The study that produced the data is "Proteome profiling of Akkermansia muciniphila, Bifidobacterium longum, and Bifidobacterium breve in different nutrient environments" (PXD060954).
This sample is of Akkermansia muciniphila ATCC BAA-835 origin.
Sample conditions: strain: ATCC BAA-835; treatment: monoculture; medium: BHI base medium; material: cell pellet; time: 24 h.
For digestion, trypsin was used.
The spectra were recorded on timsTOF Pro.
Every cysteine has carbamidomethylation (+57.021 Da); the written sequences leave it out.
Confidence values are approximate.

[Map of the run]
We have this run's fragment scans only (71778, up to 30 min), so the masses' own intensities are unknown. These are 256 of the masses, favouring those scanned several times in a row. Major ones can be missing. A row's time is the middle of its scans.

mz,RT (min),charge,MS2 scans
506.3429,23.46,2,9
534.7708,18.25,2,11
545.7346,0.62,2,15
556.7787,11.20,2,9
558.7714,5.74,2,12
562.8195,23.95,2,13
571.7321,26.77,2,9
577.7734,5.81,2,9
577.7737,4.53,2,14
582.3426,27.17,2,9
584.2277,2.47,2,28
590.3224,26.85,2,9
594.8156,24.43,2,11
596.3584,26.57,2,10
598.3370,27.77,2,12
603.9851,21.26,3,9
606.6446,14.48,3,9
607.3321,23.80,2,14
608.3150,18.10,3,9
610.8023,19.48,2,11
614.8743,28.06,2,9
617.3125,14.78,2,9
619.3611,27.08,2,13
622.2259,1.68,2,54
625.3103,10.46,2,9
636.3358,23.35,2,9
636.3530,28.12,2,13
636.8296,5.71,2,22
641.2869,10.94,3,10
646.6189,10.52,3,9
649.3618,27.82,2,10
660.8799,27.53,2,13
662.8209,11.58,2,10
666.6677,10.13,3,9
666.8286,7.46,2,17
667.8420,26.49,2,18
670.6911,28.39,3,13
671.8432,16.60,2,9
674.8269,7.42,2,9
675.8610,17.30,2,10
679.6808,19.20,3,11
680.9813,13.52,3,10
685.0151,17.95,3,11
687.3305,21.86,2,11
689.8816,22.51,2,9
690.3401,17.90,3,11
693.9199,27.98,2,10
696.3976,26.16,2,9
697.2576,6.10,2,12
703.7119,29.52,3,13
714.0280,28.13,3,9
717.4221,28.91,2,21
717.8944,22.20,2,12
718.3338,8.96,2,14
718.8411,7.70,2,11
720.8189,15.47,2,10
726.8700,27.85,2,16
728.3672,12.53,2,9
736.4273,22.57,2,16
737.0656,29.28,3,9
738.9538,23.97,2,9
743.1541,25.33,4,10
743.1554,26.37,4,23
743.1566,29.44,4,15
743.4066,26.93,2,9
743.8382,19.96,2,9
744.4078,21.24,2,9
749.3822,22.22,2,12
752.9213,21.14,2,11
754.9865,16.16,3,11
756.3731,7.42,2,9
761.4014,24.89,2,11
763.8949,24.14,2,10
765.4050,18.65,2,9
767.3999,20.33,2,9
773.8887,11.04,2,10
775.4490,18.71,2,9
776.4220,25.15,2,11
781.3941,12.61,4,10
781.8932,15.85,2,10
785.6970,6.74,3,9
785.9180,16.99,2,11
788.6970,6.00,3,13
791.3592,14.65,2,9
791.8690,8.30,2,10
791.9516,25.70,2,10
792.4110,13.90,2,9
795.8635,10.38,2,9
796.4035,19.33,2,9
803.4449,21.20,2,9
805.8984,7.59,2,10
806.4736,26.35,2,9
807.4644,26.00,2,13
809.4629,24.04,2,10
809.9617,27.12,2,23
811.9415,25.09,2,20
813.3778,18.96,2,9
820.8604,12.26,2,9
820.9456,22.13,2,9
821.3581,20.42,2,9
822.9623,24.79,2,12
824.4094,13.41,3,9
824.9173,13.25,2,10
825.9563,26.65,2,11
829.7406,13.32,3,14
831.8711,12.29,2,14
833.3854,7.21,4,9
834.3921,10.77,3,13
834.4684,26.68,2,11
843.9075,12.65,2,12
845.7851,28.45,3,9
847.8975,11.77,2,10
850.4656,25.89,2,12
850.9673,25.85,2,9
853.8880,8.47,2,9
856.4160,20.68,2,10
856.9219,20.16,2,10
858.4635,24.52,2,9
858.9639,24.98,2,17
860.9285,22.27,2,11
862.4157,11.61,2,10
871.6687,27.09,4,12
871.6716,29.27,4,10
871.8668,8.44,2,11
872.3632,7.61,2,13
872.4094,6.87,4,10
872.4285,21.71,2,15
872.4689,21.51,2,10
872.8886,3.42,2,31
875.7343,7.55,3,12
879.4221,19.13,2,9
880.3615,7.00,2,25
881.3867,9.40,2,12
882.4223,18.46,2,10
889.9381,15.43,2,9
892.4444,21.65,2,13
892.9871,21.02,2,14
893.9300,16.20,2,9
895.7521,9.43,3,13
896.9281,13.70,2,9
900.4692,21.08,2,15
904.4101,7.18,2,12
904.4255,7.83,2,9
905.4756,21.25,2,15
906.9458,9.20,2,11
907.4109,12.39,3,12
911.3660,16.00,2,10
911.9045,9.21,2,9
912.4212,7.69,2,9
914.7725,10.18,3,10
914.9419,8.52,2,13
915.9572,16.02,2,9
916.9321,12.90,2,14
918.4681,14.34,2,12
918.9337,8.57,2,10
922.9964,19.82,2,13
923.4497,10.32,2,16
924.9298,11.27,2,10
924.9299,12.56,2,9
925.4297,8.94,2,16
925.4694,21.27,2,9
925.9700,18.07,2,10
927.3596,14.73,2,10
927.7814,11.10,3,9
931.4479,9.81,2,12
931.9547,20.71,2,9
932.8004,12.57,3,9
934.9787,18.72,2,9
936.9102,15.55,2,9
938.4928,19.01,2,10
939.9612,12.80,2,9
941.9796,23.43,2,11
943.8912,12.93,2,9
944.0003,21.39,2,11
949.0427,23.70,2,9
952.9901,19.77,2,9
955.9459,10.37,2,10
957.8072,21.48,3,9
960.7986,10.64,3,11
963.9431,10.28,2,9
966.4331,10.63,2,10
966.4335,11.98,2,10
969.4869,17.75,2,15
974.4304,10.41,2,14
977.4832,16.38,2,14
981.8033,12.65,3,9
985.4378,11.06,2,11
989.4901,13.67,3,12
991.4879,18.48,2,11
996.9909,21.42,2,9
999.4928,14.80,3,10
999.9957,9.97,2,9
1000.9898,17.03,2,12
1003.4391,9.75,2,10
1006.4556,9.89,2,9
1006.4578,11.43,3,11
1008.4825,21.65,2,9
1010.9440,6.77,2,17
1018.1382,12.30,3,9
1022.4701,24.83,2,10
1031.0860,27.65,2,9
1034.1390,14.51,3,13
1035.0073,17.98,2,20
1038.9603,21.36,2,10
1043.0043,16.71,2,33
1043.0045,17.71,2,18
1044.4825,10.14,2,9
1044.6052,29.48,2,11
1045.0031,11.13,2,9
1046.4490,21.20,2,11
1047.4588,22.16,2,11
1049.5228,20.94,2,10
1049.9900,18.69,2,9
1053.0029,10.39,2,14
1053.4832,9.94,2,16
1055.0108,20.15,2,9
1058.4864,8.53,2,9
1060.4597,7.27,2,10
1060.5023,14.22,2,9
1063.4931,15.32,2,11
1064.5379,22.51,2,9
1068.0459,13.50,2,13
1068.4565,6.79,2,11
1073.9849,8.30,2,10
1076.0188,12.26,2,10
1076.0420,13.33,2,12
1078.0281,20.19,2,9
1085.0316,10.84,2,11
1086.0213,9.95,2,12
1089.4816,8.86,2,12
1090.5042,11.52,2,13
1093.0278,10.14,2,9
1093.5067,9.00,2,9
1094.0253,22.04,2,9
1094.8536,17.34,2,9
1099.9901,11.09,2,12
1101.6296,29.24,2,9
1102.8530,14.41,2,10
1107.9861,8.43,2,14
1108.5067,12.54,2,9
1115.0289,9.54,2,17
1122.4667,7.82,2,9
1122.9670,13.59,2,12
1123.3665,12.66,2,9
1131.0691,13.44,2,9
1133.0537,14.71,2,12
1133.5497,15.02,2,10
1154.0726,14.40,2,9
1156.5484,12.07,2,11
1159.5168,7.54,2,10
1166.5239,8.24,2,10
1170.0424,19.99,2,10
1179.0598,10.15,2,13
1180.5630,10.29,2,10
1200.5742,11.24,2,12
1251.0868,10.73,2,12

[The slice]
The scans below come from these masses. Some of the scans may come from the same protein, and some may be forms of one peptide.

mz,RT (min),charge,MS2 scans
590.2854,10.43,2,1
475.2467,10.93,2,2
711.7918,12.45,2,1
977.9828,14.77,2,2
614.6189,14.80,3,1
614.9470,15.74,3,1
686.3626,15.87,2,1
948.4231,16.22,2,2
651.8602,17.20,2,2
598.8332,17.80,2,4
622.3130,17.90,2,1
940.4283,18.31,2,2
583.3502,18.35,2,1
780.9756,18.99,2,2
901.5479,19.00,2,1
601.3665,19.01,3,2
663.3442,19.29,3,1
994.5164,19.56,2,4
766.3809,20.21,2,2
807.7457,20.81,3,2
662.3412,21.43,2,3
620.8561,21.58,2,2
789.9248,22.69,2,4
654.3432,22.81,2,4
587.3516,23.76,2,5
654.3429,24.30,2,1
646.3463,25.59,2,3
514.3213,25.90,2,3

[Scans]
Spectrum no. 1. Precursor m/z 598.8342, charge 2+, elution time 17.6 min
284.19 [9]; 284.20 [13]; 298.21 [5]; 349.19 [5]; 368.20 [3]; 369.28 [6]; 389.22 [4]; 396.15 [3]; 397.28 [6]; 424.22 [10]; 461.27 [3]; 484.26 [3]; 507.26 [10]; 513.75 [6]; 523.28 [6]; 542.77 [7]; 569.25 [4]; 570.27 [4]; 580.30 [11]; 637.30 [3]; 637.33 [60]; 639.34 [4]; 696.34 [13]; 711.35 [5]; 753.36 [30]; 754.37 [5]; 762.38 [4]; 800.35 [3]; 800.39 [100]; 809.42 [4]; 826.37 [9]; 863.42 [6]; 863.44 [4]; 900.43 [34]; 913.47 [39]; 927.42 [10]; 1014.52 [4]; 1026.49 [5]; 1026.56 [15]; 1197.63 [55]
ID: VALLYGGVGYGK (near certain)
From: DEAD/DEAH box helicase domain protein (Amuc_2025, B2UP64)
Peak assignments: 800.39 = y8, 637.33 = y7, 913.47 = y9, 1026.56 = y10, 284.20 = b3, 580.30 = y6, 424.22 = y4, 397.28 = b4, 523.28 = y5, 369.28 = a4, 461.27 = internal ALLY

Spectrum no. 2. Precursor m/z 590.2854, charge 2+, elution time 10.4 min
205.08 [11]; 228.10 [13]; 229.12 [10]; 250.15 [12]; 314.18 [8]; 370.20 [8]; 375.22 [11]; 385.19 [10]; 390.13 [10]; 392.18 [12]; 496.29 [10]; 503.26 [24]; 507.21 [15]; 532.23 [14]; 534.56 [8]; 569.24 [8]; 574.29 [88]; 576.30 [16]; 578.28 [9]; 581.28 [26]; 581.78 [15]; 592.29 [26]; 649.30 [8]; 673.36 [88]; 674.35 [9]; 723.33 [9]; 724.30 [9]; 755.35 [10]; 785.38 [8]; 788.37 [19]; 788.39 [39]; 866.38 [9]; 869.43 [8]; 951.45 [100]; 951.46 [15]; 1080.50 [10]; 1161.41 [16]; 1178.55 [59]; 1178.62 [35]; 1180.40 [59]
ID: VEYDVAEAQR (near certain)
From: Metallophosphoesterase (Amuc_1856, B2UN59)
Peak assignments: 951.45 = y8, 574.29 = y5, 673.36 = y6, 788.39 = y7, 581.28 = precursor-18^2, 503.26 = y4, 507.21 = b4, 581.78 = precursor-17^2, 532.23 = y9-17^2, 392.18 = b3, 1080.50 = y9, 229.12 = b2

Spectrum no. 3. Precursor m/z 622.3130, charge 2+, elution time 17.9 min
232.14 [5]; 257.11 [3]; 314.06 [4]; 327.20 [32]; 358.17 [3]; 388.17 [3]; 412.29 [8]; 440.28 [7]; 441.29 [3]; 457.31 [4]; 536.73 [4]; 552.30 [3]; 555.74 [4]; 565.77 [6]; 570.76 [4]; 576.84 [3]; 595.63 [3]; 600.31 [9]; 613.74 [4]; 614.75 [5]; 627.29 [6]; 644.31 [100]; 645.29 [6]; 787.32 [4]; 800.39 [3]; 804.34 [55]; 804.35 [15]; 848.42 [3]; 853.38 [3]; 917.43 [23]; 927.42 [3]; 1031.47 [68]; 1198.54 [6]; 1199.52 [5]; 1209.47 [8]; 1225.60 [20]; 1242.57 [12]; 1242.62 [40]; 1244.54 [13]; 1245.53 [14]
ID: IVNLCPWEGR (near certain)
From: DEAD/DEAH box helicase domain protein (Amuc_2025, B2UP64)
Peak assignments: 644.31 = y5, 1031.47 = y8, 804.34 = y6, 327.20 = b3, 917.43 = y7, 600.31 = b5, 440.28 = b4, 565.77 = y9^2, 627.29 = y5-17, 232.14 = y2, 787.32 = y6-17

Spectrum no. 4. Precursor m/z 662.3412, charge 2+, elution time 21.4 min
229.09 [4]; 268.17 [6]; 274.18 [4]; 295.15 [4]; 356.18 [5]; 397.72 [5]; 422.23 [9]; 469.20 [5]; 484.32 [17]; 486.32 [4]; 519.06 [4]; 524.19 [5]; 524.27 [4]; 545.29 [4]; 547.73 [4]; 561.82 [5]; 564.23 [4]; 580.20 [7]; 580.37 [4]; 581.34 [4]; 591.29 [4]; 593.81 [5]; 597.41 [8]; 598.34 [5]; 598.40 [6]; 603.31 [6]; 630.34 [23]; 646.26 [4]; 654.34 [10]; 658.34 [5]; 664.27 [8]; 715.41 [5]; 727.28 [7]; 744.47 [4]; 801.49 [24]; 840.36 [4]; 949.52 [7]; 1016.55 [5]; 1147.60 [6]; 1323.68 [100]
ID: M(ox)LDM(ox)GFLPIVR (very likely)
From: DEAD/DEAH box helicase domain protein (Amuc_2025, B2UP64)
Peak assignments: 1323.68 = precursor, 801.49 = y7, 630.34 = precursor-64^2, 484.32 = y4, 597.41 = y5, 727.28 = b6, 580.20 = b5, 580.37 = y5-17, 840.36 = b7, 744.47 = y6

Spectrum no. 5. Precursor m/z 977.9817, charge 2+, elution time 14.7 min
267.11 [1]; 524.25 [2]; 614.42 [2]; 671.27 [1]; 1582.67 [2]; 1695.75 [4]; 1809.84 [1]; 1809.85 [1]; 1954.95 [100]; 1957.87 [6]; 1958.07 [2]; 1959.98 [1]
ID: HEGSIHEYESGDIQLLK (very likely)
From: Metallophosphoesterase (Amuc_1856, B2UN59)
Peak assignments: 1954.95 = precursor, 1695.75 = b15, 524.25 = b5, 614.42 = y5, 1582.67 = b14, 671.27 = b12^2, 267.11 = b2

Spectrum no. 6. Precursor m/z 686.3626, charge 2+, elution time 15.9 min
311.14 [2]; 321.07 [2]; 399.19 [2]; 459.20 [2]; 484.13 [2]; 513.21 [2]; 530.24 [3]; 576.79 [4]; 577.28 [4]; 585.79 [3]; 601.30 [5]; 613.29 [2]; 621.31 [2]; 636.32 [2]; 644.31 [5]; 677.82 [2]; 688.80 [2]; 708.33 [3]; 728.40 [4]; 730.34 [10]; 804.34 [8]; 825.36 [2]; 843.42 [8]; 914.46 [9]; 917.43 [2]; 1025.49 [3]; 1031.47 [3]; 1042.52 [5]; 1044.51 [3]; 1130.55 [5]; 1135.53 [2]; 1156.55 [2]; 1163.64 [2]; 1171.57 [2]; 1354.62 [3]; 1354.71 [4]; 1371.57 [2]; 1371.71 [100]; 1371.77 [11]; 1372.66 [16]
Compared with scan 3, this peptide measures about 128.10 Da heavier. Shared peaks include scan 3's y5, y6, y7 and y8. Moved by the same mass: that scan's b5 to 728.40 (b6 here).
ID: KIVNLCPWEGR (very likely)
From: DEAD/DEAH box helicase domain protein (Amuc_2025, B2UP64)
Peak assignments: 1371.71 = precursor, 804.34 = y6, 644.31 = y5, 1130.55 = y9, 728.40 = b6, 1031.47 = y8, 530.24 = y4-17, 917.43 = y7

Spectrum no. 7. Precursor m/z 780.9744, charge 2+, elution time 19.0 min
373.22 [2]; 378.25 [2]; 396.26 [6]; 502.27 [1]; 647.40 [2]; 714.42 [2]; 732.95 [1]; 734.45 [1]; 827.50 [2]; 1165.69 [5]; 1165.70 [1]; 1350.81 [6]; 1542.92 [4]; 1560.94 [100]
ID: PIGKPQILVLEPTR (near certain)
From: DEAD/DEAH box helicase domain protein (Amuc_2025, B2UP64)
Peak assignments: 1560.94 = precursor, 396.26 = b4, 1350.81 = y12, 1165.69 = y10, 827.50 = y7, 647.40 = y11^2, 373.22 = y3, 714.42 = y6, 378.25 = b4-18, 734.45 = b7, 502.27 = y4

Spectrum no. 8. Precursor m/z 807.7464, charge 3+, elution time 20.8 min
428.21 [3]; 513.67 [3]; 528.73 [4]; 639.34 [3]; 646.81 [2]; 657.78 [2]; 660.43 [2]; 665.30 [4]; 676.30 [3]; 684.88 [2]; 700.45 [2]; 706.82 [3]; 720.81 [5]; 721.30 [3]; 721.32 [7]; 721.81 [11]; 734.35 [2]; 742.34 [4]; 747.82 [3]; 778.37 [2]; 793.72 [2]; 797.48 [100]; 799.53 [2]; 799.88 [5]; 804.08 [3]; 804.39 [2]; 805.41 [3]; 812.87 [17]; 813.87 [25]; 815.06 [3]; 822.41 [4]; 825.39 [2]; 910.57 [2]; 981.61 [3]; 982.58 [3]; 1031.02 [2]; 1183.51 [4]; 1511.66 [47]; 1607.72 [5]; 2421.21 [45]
ID: CGYEHPTPIQEQAIPIILEGR (toss-up) or CGYEHPTPIQEQAIPLILEGR (toss-up)
Mass alone cannot separate the I and L versions.
From: DEAD/DEAH box helicase domain protein (Amuc_2025, B2UP64)
Peak assignments (best match): 797.48 = y7, 1511.66 = b13, 2421.21 = precursor, 812.87 = b14^2, 721.81 = b12^2 13C2, 721.32 = b12^2 13C, 720.81 = b12^2, 1607.72 = b14-17, 1183.51 = b10, 981.61 = y9, 747.82 = b13-17^2, 910.57 = y8, 1031.02 = b18^2

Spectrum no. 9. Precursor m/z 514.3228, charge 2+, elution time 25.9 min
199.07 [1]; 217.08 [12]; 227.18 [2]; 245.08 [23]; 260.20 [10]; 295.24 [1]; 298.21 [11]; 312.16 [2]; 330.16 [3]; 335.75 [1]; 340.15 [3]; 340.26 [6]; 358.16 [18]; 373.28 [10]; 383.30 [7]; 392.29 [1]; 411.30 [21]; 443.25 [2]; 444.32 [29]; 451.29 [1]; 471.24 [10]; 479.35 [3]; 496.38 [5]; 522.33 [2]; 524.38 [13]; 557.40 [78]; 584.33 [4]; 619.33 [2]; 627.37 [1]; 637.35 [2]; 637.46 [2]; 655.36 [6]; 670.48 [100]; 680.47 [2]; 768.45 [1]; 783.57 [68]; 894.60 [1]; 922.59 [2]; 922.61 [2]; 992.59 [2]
ID: DELLLALLK (near certain)
From: DEAD/DEAH box helicase domain protein (Amuc_2025, B2UP64)
Peak assignments: 670.48 = y6, 557.40 = y5, 783.57 = y7, 444.32 = y4, 245.08 = b2, 411.30 = internal LLLA, 358.16 = b3, 217.08 = a2, 298.21 = internal LLA, 260.20 = y2, 373.28 = y3, 471.24 = b4, 655.36 = b6, 340.26 = internal LLL, 584.33 = b5, 340.15 = b3-18, 330.16 = a3, 443.25 = a4, 227.18 = internal LL, 637.35 = b6-18, 894.60 = y8-18, 627.37 = a6, 768.45 = b7, 335.75 = y6^2, 392.29 = y7^2

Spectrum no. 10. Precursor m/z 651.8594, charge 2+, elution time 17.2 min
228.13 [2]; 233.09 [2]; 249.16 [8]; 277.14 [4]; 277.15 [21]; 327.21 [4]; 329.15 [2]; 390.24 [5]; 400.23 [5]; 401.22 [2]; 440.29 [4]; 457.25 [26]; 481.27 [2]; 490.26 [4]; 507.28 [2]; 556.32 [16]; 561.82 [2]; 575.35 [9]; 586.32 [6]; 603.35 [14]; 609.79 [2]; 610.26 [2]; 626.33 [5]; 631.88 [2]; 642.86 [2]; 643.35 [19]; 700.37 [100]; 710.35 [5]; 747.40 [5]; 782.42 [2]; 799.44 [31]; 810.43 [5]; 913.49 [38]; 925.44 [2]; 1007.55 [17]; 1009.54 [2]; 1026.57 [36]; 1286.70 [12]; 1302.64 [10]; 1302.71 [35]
ID: YLINVGSVGQPR (near certain)
From: Metallophosphoesterase (Amuc_1856, B2UN59)
Peak assignments: 700.37 = y7, 913.49 = y9, 1026.57 = y10, 1302.71 = precursor, 799.44 = y8, 457.25 = y4, 277.15 = b2, 643.35 = y6, 556.32 = y5, 603.35 = b5, 575.35 = a5, 249.16 = a2, 586.32 = b5-17, 390.24 = b3, 747.40 = b7, 400.23 = y3, 626.33 = y6-17, 440.29 = internal LINV, 1009.54 = y10-17, 782.42 = y8-17, 561.82 = y11-17^2

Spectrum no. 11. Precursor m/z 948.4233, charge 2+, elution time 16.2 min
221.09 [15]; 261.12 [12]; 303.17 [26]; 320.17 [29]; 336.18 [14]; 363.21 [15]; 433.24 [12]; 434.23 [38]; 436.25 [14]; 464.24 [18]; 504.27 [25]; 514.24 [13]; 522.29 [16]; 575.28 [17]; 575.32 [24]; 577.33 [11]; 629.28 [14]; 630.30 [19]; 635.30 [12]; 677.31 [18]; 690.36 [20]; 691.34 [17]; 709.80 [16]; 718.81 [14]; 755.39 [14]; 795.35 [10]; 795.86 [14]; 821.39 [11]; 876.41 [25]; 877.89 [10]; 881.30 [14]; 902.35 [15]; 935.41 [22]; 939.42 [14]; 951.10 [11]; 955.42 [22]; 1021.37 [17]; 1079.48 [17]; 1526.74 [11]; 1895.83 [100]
ID: AAYGVLDEDSM(ox)VYYQR (very likely)
From: Metallophosphoesterase (Amuc_1856, B2UN59)
Peak assignments: 303.17 = y2, 575.32 = b6, 690.36 = b7, 939.42 = precursor-18^2, 795.86 = y13^2

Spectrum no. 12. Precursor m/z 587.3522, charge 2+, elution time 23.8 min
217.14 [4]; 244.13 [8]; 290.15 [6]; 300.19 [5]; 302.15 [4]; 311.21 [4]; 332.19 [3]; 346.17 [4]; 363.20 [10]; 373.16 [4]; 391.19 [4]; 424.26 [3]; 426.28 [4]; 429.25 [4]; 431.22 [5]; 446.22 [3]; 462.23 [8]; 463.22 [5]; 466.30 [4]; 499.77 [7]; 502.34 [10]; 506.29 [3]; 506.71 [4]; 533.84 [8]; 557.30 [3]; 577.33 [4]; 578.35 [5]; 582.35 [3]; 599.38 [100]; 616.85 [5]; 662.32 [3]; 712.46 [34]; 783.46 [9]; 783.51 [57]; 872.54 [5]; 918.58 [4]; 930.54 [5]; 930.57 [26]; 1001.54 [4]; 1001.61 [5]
ID: TAAFALPLLTR (near certain)
From: DEAD/DEAH box helicase domain protein (Amuc_2025, B2UP64)
Peak assignments: 599.38 = y5, 783.51 = y7, 712.46 = y6, 930.57 = y8, 502.34 = y4, 363.20 = a4, 462.23 = b5, 244.13 = b3, 578.35 = precursor-18^2, 1001.61 = y9, 429.25 = internal FALP, 391.19 = b4, 557.30 = b6-18, 332.19 = internal FAL, 582.35 = y5-17

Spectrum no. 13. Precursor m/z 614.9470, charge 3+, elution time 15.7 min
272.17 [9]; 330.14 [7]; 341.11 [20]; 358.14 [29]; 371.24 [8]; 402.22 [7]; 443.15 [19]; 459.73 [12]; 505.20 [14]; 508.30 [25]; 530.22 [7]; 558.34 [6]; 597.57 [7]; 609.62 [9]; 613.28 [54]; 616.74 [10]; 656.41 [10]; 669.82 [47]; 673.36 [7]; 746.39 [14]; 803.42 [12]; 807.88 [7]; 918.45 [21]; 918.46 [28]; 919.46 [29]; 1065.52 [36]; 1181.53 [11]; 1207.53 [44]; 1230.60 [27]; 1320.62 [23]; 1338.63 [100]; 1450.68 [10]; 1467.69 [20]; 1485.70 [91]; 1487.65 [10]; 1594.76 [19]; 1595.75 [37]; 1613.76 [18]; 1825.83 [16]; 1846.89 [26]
ID: DNQFLCFN(deam)GHTHVPR (near certain)
From: Metallophosphoesterase (Amuc_1856, B2UN59)
Peak assignments: 1338.63 = y11, 1485.70 = y12, 613.28 = y10^2, 669.82 = y11^2, 1207.53 = y10-18, 1595.75 = y13-18, 1065.52 = y9, 919.46 = y8 13C, 358.14 = b3, 918.46 = y8, 508.30 = y4, 1320.62 = y11-18, 341.11 = b3-17, 1467.69 = y12-18, 1613.76 = y13, 746.39 = y6, 505.20 = b4, 459.73 = y8^2, 803.42 = y7, 272.17 = y2, 371.24 = y3, 330.14 = a3, 402.22 = y7^2

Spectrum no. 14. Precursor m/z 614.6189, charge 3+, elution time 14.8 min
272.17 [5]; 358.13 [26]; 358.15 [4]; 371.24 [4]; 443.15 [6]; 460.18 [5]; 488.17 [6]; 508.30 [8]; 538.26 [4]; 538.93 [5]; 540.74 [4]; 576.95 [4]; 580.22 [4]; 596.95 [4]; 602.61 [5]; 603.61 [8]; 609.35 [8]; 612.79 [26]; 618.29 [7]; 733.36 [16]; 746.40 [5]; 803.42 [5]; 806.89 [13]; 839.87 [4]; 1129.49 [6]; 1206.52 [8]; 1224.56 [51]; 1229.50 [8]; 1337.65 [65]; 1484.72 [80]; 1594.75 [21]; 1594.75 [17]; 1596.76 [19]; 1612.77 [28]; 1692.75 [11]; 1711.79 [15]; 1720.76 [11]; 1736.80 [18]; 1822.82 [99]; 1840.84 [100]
Compared with scan 13, this peptide measures about 0.98 Da lighter. Shared peaks include scan 13's b3, y2, y3, y4, y6 and y7. Moved by the same mass, divided by the ion's charge: scan 13's y10^2 to 612.79, y11 to 1337.65, y12 to 1484.72, y13 to 1612.77.
ID: DNQFLCFNGHTHVPR (near certain)
From: Metallophosphoesterase (Amuc_1856, B2UN59)
Peak assignments: 1484.72 = y12, 1337.65 = y11, 1224.56 = y10, 1612.77 = y13, 358.13 = b3, 612.79 = y10^2, 1594.75 = y13-18, 806.89 = y13^2, 508.30 = y4, 609.35 = y5, 618.29 = b5, 488.17 = b4-17, 803.42 = y7, 272.17 = y2, 746.40 = y6, 371.24 = y3, 538.26 = y13^3

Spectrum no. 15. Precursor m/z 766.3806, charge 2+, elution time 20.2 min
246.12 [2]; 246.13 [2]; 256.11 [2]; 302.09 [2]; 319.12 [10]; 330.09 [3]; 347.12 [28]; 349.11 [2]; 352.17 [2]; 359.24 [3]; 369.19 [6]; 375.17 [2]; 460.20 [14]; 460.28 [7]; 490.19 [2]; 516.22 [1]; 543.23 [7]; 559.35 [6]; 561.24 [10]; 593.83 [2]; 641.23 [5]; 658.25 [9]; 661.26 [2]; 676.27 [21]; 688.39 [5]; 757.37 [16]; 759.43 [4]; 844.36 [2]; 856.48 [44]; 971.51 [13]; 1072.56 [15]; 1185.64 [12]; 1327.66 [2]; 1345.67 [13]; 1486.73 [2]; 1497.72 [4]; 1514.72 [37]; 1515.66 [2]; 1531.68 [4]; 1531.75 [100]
ID: WCLTDPAEVTIAR (near certain)
From: DEAD/DEAH box helicase domain protein (Amuc_2025, B2UP64)
Peak assignments: 1531.75 = precursor, 856.48 = y8, 347.12 = b2, 676.27 = b5, 757.37 = precursor-18^2, 1072.56 = y10, 460.20 = b3, 1345.67 = y12, 971.51 = y9, 1185.64 = y11, 319.12 = a2, 561.24 = b4, 460.28 = y4, 559.35 = y5, 688.39 = y6, 759.43 = y7, 359.24 = y3, 375.17 = internal CLT, 1327.66 = y12-18, 844.36 = b7

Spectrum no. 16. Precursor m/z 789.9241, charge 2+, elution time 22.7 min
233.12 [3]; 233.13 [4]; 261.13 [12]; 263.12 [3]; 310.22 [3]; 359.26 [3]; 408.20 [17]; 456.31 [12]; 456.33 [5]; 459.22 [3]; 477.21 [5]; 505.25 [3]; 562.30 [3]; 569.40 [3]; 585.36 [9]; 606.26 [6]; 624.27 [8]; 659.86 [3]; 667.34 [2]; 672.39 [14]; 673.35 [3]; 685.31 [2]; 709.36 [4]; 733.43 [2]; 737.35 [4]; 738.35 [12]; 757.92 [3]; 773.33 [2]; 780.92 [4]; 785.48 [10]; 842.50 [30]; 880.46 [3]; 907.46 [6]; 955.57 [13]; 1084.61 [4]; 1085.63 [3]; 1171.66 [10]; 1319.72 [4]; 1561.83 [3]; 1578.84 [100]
ID: M(ox)LFSELGLSEPVLK (near certain)
From: DEAD/DEAH box helicase domain protein (Amuc_2025, B2UP64)
Peak assignments: 1578.84 = precursor, 842.50 = y8, 408.20 = b3, 672.39 = y6, 955.57 = y9, 456.31 = y4, 261.13 = b2, 1171.66 = y11, 785.48 = y7, 585.36 = y5, 624.27 = b5, 907.46 = b8, 606.26 = b5-18, 477.21 = b4-18, 737.35 = b6, 233.13 = a2, 780.92 = precursor-18^2, 1084.61 = y10, 709.36 = a6, 659.86 = y12^2, 673.35 = b6-64, 757.92 = precursor-64^2, 359.26 = y3

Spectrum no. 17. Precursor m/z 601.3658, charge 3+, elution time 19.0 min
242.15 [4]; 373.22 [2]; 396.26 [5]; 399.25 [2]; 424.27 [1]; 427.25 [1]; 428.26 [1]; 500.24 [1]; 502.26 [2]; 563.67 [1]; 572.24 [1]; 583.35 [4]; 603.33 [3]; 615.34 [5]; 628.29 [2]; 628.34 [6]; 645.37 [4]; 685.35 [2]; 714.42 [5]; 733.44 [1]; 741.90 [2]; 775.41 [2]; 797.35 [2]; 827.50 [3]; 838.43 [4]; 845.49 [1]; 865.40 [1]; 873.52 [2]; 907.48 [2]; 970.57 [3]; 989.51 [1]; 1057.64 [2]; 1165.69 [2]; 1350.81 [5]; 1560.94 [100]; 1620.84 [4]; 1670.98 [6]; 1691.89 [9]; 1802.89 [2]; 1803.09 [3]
ID: IQPIGKPQILVLEPTR (toss-up) or LQPIGKPQILVLEPTR (toss-up)
Mass alone cannot separate the I and L versions.
From: DEAD/DEAH box helicase domain protein (Amuc_2025, B2UP64)
Peak assignments (best match): 1560.94 = y14, 1670.98 = y15-18, 714.42 = y6, 615.34 = y5, 396.26 = internal PIGK, 1350.81 = y12, 242.15 = b2, 583.35 = y10^2, 827.50 = y7, 1165.69 = y10, 502.26 = y4, 373.22 = y3, 845.49 = b8-17

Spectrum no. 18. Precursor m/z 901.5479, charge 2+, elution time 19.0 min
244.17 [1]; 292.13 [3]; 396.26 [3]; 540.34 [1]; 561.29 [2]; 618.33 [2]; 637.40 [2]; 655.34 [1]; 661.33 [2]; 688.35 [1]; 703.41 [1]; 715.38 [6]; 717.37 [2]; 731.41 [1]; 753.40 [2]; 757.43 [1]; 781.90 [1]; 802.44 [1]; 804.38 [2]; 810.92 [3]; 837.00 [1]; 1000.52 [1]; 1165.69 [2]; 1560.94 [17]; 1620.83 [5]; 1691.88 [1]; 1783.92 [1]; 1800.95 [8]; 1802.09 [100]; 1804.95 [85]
ID: IQPIGKPQILVLEPTR (long shot) or LQPIGKPQILVLEPTR (long shot)
Mass alone cannot separate the I and L versions.
From: DEAD/DEAH box helicase domain protein (Amuc_2025, B2UP64), if the peptide is right
Peak assignments (best match): 1802.09 = precursor, 1560.94 = y14, 637.40 = b6, 1165.69 = y10
Another precursor seems to contribute: GLYQVGLAGNLPPVM(ox)QK, charge 2, m/z 900.98; its peaks: 618.33 = b6, 715.38 = y6, 731.41 = b7, 802.44 = b8

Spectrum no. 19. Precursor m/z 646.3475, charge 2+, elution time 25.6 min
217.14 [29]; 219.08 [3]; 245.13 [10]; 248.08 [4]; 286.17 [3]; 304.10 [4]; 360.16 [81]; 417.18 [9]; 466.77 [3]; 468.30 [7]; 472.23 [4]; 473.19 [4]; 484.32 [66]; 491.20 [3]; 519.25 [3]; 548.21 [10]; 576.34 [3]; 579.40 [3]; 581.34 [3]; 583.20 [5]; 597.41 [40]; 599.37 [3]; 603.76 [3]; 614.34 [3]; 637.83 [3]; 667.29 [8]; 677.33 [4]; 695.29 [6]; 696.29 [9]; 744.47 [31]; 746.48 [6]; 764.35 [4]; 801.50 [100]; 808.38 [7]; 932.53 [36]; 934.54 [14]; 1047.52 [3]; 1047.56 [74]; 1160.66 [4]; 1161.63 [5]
Compared with scan 4, this peptide measures about 31.99 Da lighter. Recurring here: scan 4's y4, y5, y6 and y7. Moved by the same mass: that scan's b5 to 548.21, b6 to 695.29, b7 to 808.38.
ID: MLDMGFLPIVR (near certain)
From: DEAD/DEAH box helicase domain protein (Amuc_2025, B2UP64)
Peak assignments: 801.50 = y7, 360.16 = b3, 1047.56 = y9, 484.32 = y4, 597.41 = y5, 932.53 = y8, 744.47 = y6, 217.14 = a2, 245.13 = b2, 548.21 = b5, 417.18 = internal LDMG, 667.29 = a6, 808.38 = b7, 695.29 = b6, 1160.66 = y10, 473.19 = b4-18, 304.10 = internal DMG, 466.77 = y8^2, 637.83 = precursor-17^2, 491.20 = b4

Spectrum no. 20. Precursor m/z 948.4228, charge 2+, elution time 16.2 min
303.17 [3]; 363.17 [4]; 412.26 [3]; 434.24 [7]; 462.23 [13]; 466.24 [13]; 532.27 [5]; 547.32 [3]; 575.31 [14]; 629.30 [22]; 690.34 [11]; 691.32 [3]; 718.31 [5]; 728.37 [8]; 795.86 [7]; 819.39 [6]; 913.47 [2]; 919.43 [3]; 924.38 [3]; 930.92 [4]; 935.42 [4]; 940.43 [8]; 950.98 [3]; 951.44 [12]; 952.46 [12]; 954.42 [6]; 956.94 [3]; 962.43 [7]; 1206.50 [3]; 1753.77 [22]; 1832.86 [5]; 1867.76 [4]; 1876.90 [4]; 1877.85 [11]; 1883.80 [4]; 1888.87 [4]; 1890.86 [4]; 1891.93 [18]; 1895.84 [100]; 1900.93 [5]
Same precursor as scan 11 and at about the same time. The peaks in common include that scan's b6, y2 and y13^2.
ID: AAYGVLDEDSM(ox)VYYQR (near certain)
From: Metallophosphoesterase (Amuc_1856, B2UN59)
Peak assignments: 1895.84 = precursor, 629.30 = y4, 1753.77 = y14, 575.31 = b6, 466.24 = y3, 462.23 = b5, 690.34 = b7, 728.37 = y5, 434.24 = a5, 962.43 = y7, 795.86 = y13^2, 819.39 = b8, 363.17 = b4, 303.17 = y2, 1206.50 = y9

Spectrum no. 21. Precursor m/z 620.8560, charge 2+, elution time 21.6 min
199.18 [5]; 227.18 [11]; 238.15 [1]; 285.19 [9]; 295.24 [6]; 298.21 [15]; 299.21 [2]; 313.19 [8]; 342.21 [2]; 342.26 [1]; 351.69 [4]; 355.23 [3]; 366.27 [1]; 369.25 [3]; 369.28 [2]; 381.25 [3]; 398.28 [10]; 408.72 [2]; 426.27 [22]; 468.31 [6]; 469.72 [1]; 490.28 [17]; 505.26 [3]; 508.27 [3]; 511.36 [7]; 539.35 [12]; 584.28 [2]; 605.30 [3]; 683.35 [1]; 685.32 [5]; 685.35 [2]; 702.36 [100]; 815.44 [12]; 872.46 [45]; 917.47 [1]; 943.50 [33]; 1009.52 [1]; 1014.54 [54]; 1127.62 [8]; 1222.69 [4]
ID: ILAAGLPDMLAR (near certain)
From: Metallophosphoesterase (Amuc_1856, B2UN59)
Peak assignments: 702.36 = y6, 1014.54 = y10, 872.46 = y8, 943.50 = y9, 426.27 = b5, 490.28 = y4, 298.21 = b3, 815.44 = y7, 539.35 = b6, 227.18 = b2, 398.28 = a5, 313.19 = internal LAAG, 1127.62 = y11, 511.36 = a6, 199.18 = a2, 685.32 = y6-17, 351.69 = y6^2, 369.25 = b4, 605.30 = y5, 342.21 = y3-17

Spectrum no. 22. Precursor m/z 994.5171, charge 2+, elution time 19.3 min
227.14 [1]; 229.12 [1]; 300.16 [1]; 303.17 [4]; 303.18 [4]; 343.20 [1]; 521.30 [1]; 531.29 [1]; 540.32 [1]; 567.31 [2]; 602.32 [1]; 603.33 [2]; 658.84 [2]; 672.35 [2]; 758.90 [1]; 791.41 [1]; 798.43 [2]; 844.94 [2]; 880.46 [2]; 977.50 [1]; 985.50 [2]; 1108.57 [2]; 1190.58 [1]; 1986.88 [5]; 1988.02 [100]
ID: EVAATISHAFYPVALDQR (near certain)
From: DEAD/DEAH box helicase domain protein (Amuc_2025, B2UP64)
Peak assignments: 1988.02 = precursor, 303.18 = y2, 1108.57 = y9, 880.46 = b9, 798.43 = y7, 672.35 = b7, 985.50 = precursor-18^2, 567.31 = b6-18, 844.94 = y15^2, 658.84 = y11^2, 1190.58 = b11, 531.29 = y4, 300.16 = b3, 758.90 = y13^2, 602.32 = y5, 229.12 = b2, 791.41 = b8-18, 343.20 = internal VAAT

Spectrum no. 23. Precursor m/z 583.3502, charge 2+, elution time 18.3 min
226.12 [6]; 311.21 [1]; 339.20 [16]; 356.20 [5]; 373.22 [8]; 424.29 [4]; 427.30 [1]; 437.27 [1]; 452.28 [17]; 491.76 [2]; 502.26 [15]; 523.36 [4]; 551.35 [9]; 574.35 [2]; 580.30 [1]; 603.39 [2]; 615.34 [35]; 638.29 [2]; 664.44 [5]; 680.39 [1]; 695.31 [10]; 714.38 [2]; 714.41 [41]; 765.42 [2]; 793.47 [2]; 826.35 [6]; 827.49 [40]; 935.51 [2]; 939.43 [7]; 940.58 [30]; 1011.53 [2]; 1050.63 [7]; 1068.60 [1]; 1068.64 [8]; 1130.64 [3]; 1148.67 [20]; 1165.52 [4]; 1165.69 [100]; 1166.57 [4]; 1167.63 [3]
Compared with scan 7, the neutral mass is about 395.25 Da lighter. The peaks in common include that scan's y3, y4, y6 and y7. Shifted by that mass: that scan's b7 to 339.20 (b3 here).
ID: PQILVLEPTR (near certain)
From: DEAD/DEAH box helicase domain protein (Amuc_2025, B2UP64)
Peak assignments: 1165.69 = precursor, 714.41 = y6, 827.49 = y7, 615.34 = y5, 940.58 = y8, 452.28 = b4, 339.20 = b3, 502.26 = y4, 551.35 = b5, 1068.64 = y9, 373.22 = y3, 1050.63 = y9-18, 226.12 = b2, 664.44 = b6, 356.20 = y3-17, 424.29 = a4, 523.36 = a5, 793.47 = b7, 574.35 = precursor-18^2, 311.21 = a3

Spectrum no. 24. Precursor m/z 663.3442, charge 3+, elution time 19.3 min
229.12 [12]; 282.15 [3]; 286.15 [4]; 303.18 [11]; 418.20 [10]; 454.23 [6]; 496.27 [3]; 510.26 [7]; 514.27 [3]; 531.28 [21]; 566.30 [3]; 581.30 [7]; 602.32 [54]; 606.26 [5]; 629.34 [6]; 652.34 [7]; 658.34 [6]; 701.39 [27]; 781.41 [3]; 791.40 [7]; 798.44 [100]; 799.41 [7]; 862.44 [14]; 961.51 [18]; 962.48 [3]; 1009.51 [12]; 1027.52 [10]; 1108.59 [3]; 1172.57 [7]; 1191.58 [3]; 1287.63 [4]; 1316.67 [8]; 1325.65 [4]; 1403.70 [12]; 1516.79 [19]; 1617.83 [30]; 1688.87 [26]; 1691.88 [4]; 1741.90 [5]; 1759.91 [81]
Same neutral mass as scan 22, at another charge and at about the same time. Recurring here: that scan's b2, y2, y4, y5 and y7.
ID: EVAATISHAFYPVALDQR (near certain)
From: DEAD/DEAH box helicase domain protein (Amuc_2025, B2UP64)
Peak assignments: 798.44 = y7, 1759.91 = y16, 602.32 = y5, 1617.83 = y14, 701.39 = y6, 1688.87 = y15, 531.28 = y4, 1516.79 = y13, 961.51 = y8, 862.44 = b9-18, 1009.51 = b10-18, 229.12 = b2, 1403.70 = y12, 303.18 = y2, 1027.52 = b10, 418.20 = y3, 1316.67 = y11, 791.40 = b8-18, 1172.57 = b11-18, 581.30 = y10-18^2, 454.23 = b5-18, 1741.90 = y16-18, 1287.63 = b12, 286.15 = y2-17, 282.15 = b3-18, 496.27 = internal PVALD, 514.27 = b10^2, 781.41 = y7-17

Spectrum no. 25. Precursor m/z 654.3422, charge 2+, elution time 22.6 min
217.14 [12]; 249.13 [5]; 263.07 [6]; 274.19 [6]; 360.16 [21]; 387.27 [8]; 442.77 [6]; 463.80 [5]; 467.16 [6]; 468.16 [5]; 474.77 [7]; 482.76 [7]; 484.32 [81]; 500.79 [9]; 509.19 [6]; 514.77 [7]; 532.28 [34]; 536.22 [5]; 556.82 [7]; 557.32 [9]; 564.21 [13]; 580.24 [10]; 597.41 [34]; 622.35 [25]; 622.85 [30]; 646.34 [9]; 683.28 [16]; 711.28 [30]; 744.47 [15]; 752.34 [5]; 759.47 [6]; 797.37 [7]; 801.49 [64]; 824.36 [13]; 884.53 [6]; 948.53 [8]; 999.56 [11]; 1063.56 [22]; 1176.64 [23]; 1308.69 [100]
Relative to scan 4, this peptide measures about 16.00 Da lighter. Recurring here: scan 4's y4, y5, y6 and y7. Shifted by that mass: scan 4's b5 to 564.21, b6 to 711.28, b7 to 824.36.
ID: MLDM(ox)GFLPIVR (near certain)
From: DEAD/DEAH box helicase domain protein (Amuc_2025, B2UP64)
Peak assignments: 484.32 = y4, 801.49 = y7, 532.28 = y9^2, 597.41 = y5, 711.28 = b6, 622.85 = precursor-64^2 13C, 622.35 = precursor-64^2, 1176.64 = y10, 1063.56 = y9, 360.16 = b3, 683.28 = a6, 744.47 = y6, 824.36 = b7, 564.21 = b5, 217.14 = a2, 999.56 = y9-64, 387.27 = y3, 948.53 = y8, 474.77 = y8^2, 467.16 = internal DM(ox)GF, 274.19 = y2, 442.77 = y8-64^2, 263.07 = internal DM(ox), 884.53 = y8-64

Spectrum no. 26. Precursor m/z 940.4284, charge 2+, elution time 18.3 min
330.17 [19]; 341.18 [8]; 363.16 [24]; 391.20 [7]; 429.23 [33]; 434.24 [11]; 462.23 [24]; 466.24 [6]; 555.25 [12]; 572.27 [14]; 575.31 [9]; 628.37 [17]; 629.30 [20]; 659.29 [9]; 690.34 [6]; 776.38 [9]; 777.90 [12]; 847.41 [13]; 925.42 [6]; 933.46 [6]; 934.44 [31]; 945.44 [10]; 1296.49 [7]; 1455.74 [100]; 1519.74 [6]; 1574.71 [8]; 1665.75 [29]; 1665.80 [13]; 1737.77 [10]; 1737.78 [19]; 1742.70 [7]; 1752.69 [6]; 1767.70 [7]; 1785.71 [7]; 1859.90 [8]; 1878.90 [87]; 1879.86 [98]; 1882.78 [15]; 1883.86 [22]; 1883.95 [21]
Against scan 20, the neutral mass is about 15.99 Da lighter. Recurring here: scan 20's b4, b5, b6, b7, y3 and y4. Moved by the same mass: that scan's y14 to 1737.78.
ID: AAYGVLDEDSMVYYQR (very likely)
From: Metallophosphoesterase (Amuc_1856, B2UN59)
Peak assignments: 1879.86 = precursor, 363.16 = b4, 462.23 = b5, 629.30 = y4, 1737.78 = y14, 434.24 = a5, 575.31 = b6, 1574.71 = y13, 690.34 = b7, 466.24 = y3

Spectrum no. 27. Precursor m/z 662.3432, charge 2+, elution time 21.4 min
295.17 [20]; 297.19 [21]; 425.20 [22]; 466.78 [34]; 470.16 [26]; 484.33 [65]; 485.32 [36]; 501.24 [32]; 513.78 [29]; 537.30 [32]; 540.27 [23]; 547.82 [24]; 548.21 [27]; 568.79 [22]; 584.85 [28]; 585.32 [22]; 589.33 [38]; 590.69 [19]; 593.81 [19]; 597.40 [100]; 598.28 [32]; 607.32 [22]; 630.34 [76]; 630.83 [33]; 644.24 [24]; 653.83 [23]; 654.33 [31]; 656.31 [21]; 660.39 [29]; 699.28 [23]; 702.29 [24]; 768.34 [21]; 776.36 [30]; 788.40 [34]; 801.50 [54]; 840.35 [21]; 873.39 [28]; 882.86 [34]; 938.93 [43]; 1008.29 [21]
The same precursor as scan 4 and at about the same time. Recurring here: scan 4's b7, y4, y5 and y7.
ID: M(ox)LDM(ox)GFLPIVR (very likely)
From: DEAD/DEAH box helicase domain protein (Amuc_2025, B2UP64)
Peak assignments: 597.40 = y5, 630.34 = precursor-64^2, 484.33 = y4, 801.50 = y7, 654.33 = precursor-17^2 13C, 776.36 = b7-64, 653.83 = precursor-17^2, 840.35 = b7

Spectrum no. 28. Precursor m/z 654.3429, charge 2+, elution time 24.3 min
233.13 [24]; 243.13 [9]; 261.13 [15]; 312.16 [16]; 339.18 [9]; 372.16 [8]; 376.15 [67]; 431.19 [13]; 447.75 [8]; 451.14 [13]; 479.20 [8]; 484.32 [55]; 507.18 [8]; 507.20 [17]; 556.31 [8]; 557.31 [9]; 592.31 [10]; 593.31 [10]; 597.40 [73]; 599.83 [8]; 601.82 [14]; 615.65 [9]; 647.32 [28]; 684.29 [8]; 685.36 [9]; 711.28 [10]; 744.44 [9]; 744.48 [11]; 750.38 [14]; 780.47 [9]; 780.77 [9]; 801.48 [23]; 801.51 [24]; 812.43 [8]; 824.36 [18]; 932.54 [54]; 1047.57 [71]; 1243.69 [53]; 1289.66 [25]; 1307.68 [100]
Same precursor as scan 25, but 2 min later. A modification may sit on another residue here, which would move the fragments between the two sites. The peaks in common include scan 25's b6, b7, y4, y5, y6 and y7.
ID: M(ox)LDMGFLPIVR (near certain)
From: DEAD/DEAH box helicase domain protein (Amuc_2025, B2UP64)
Peak assignments: 1307.68 = precursor, 597.40 = y5, 1047.57 = y9, 376.15 = b3, 484.32 = y4, 932.54 = y8, 801.51 = y7, 233.13 = a2, 824.36 = b7, 507.20 = b4, 312.16 = b3-64, 261.13 = b2, 744.48 = y6, 711.28 = b6

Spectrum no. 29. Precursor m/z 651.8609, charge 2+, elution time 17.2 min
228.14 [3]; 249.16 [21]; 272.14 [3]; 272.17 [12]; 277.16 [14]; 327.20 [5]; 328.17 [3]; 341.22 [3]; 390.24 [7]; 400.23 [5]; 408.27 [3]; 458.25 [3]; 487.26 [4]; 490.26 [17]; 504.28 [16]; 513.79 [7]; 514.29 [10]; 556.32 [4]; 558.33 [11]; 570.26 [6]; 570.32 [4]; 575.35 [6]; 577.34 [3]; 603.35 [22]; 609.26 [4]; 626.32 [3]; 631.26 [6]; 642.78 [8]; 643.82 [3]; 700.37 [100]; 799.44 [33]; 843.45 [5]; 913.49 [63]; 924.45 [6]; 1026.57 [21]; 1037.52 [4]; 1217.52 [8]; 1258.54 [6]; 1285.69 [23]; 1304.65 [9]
Same precursor as scan 10 and at about the same time. Shared peaks include that scan's b3, b5, y3, y5, y7, y8, y9 and y10.
ID: YLINVGSVGQPR (near certain)
From: Metallophosphoesterase (Amuc_1856, B2UN59)
Peak assignments: 700.37 = y7, 913.49 = y9, 799.44 = y8, 603.35 = b5, 1026.57 = y10, 249.16 = a2, 504.28 = b4, 277.16 = b2, 272.17 = y2, 390.24 = b3, 513.79 = y10^2, 327.20 = internal INV, 400.23 = y3, 556.32 = y5, 487.26 = b4-17, 570.32 = y11^2, 228.14 = internal IN, 341.22 = internal LIN, 626.32 = y6-17

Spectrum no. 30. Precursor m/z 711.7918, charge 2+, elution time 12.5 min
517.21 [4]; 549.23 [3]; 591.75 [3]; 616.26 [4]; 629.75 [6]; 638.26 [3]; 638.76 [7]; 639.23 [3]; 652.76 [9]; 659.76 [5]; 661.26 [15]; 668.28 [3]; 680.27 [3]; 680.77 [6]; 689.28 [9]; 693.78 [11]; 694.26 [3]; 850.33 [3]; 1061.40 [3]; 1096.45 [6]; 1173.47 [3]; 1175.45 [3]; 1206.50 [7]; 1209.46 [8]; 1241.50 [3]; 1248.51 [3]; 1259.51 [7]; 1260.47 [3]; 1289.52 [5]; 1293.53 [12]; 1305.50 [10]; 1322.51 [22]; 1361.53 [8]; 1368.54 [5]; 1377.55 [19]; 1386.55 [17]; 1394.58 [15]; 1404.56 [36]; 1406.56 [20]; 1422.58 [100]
ID: no confident match

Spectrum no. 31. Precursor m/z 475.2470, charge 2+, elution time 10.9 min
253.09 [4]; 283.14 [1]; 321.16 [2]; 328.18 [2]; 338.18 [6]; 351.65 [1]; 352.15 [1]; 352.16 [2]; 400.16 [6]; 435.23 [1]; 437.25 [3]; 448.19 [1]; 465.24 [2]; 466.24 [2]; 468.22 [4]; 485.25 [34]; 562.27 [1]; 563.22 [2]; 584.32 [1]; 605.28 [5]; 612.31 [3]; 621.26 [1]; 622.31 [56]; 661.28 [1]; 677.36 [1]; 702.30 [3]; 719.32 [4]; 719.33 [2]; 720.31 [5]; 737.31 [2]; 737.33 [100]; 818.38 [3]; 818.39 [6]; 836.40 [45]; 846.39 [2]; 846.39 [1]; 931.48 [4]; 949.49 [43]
ID: LVDHFYR (near certain)
From: DEAD/DEAH box helicase domain protein (Amuc_2025, B2UP64)
Peak assignments: 737.33 = y5, 622.31 = y4, 836.40 = y6, 949.49 = precursor, 485.25 = y3, 338.18 = y2, 400.16 = internal DHF, 818.39 = y6-18, 605.28 = y4-17, 720.31 = y5-17, 468.22 = y3-17, 253.09 = internal DH, 612.31 = b5, 437.25 = a4, 321.16 = y2-17, 466.24 = precursor-18^2, 719.33 = y5-18, 352.16 = internal VDH, 465.24 = b4, 328.18 = b3, 563.22 = internal DHFY, 584.32 = a5, 448.19 = internal HFY

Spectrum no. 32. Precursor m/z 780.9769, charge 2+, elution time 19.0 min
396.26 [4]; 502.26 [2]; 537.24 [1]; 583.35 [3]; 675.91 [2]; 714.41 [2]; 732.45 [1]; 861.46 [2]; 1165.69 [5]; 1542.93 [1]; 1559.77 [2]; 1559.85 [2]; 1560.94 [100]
The same precursor as scan 7 and at about the same time. Recurring here: that scan's b4, y4, y6 and y10.
ID: PIGKPQILVLEPTR (very likely)
From: DEAD/DEAH box helicase domain protein (Amuc_2025, B2UP64)
Peak assignments: 1560.94 = precursor, 1165.69 = y10, 396.26 = b4, 583.35 = y10^2, 675.91 = y12^2, 714.41 = y6, 502.26 = y4, 732.45 = y13^2

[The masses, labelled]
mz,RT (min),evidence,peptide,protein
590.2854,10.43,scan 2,VEYDVAEAQR,Metallophosphoesterase (B2UN59)
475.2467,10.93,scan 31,LVDHFYR,DEAD/DEAH box helicase domain protein (B2UP64)
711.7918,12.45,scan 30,no label,-
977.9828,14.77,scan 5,HEGSIHEYESGDIQLLK,Metallophosphoesterase (B2UN59)
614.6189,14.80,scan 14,DNQFLCFNGHTHVPR,Metallophosphoesterase (B2UN59)
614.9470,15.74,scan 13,DNQFLCFN(deam)GHTHVPR,Metallophosphoesterase (B2UN59)
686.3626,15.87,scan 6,KIVNLCPWEGR,DEAD/DEAH box helicase domain protein (B2UP64)
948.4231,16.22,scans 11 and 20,AAYGVLDEDSM(ox)VYYQR,Metallophosphoesterase (B2UN59)
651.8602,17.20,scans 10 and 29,YLINVGSVGQPR,Metallophosphoesterase (B2UN59)
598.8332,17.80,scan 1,VALLYGGVGYGK,DEAD/DEAH box helicase domain protein (B2UP64)
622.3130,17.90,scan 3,IVNLCPWEGR,DEAD/DEAH box helicase domain protein (B2UP64)
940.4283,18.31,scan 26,AAYGVLDEDSMVYYQR,Metallophosphoesterase (B2UN59)
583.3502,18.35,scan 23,PQILVLEPTR,DEAD/DEAH box helicase domain protein (B2UP64)
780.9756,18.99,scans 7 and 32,PIGKPQILVLEPTR,DEAD/DEAH box helicase domain protein (B2UP64)
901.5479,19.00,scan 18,IQPIGKPQILVLEPTR (only a guess),"DEAD/DEAH box helicase domain protein (B2UP64), if the peptide is right"
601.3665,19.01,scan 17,IQPIGKPQILVLEPTR (I or L uncertain),DEAD/DEAH box helicase domain protein (B2UP64)
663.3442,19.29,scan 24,EVAATISHAFYPVALDQR,DEAD/DEAH box helicase domain protein (B2UP64)
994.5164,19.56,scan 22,EVAATISHAFYPVALDQR,DEAD/DEAH box helicase domain protein (B2UP64)
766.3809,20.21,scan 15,WCLTDPAEVTIAR,DEAD/DEAH box helicase domain protein (B2UP64)
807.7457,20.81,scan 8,CGYEHPTPIQEQAIPIILEGR (I or L uncertain),DEAD/DEAH box helicase domain protein (B2UP64)
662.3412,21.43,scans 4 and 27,M(ox)LDM(ox)GFLPIVR,DEAD/DEAH box helicase domain protein (B2UP64)
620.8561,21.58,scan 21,ILAAGLPDMLAR,Metallophosphoesterase (B2UN59)
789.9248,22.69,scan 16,M(ox)LFSELGLSEPVLK,DEAD/DEAH box helicase domain protein (B2UP64)
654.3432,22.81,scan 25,MLDM(ox)GFLPIVR,DEAD/DEAH box helicase domain protein (B2UP64)
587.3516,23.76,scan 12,TAAFALPLLTR,DEAD/DEAH box helicase domain protein (B2UP64)
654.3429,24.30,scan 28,M(ox)LDMGFLPIVR,DEAD/DEAH box helicase domain protein (B2UP64)
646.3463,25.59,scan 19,MLDMGFLPIVR,DEAD/DEAH box helicase domain protein (B2UP64)
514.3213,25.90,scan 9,DELLLALLK,DEAD/DEAH box helicase domain protein (B2UP64)

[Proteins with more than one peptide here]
- Scans 1, 3, 4, 6, 7, 8, 9, 12, 15, 16, 17, 19, 22, 23, 24, 25, 27, 28, 31 and 32: 14 peptides of DEAD/DEAH box helicase domain protein (Amuc_2025, B2UP64). These scans cover residues 1-14, 19-39, 52-78, 99-110, 129-135, 154-175, 194-206 and 208-234 of its 400 residues. Scan 18 may belong here too.
- Scans 2, 5, 10, 11, 13, 14, 20, 21, 26 and 29: 6 peptides of Metallophosphoesterase (Amuc_1856, B2UN59). These scans cover residues 151-165, 170-186, 190-201, 207-222, 224-233 and 235-246 of its 252 residues.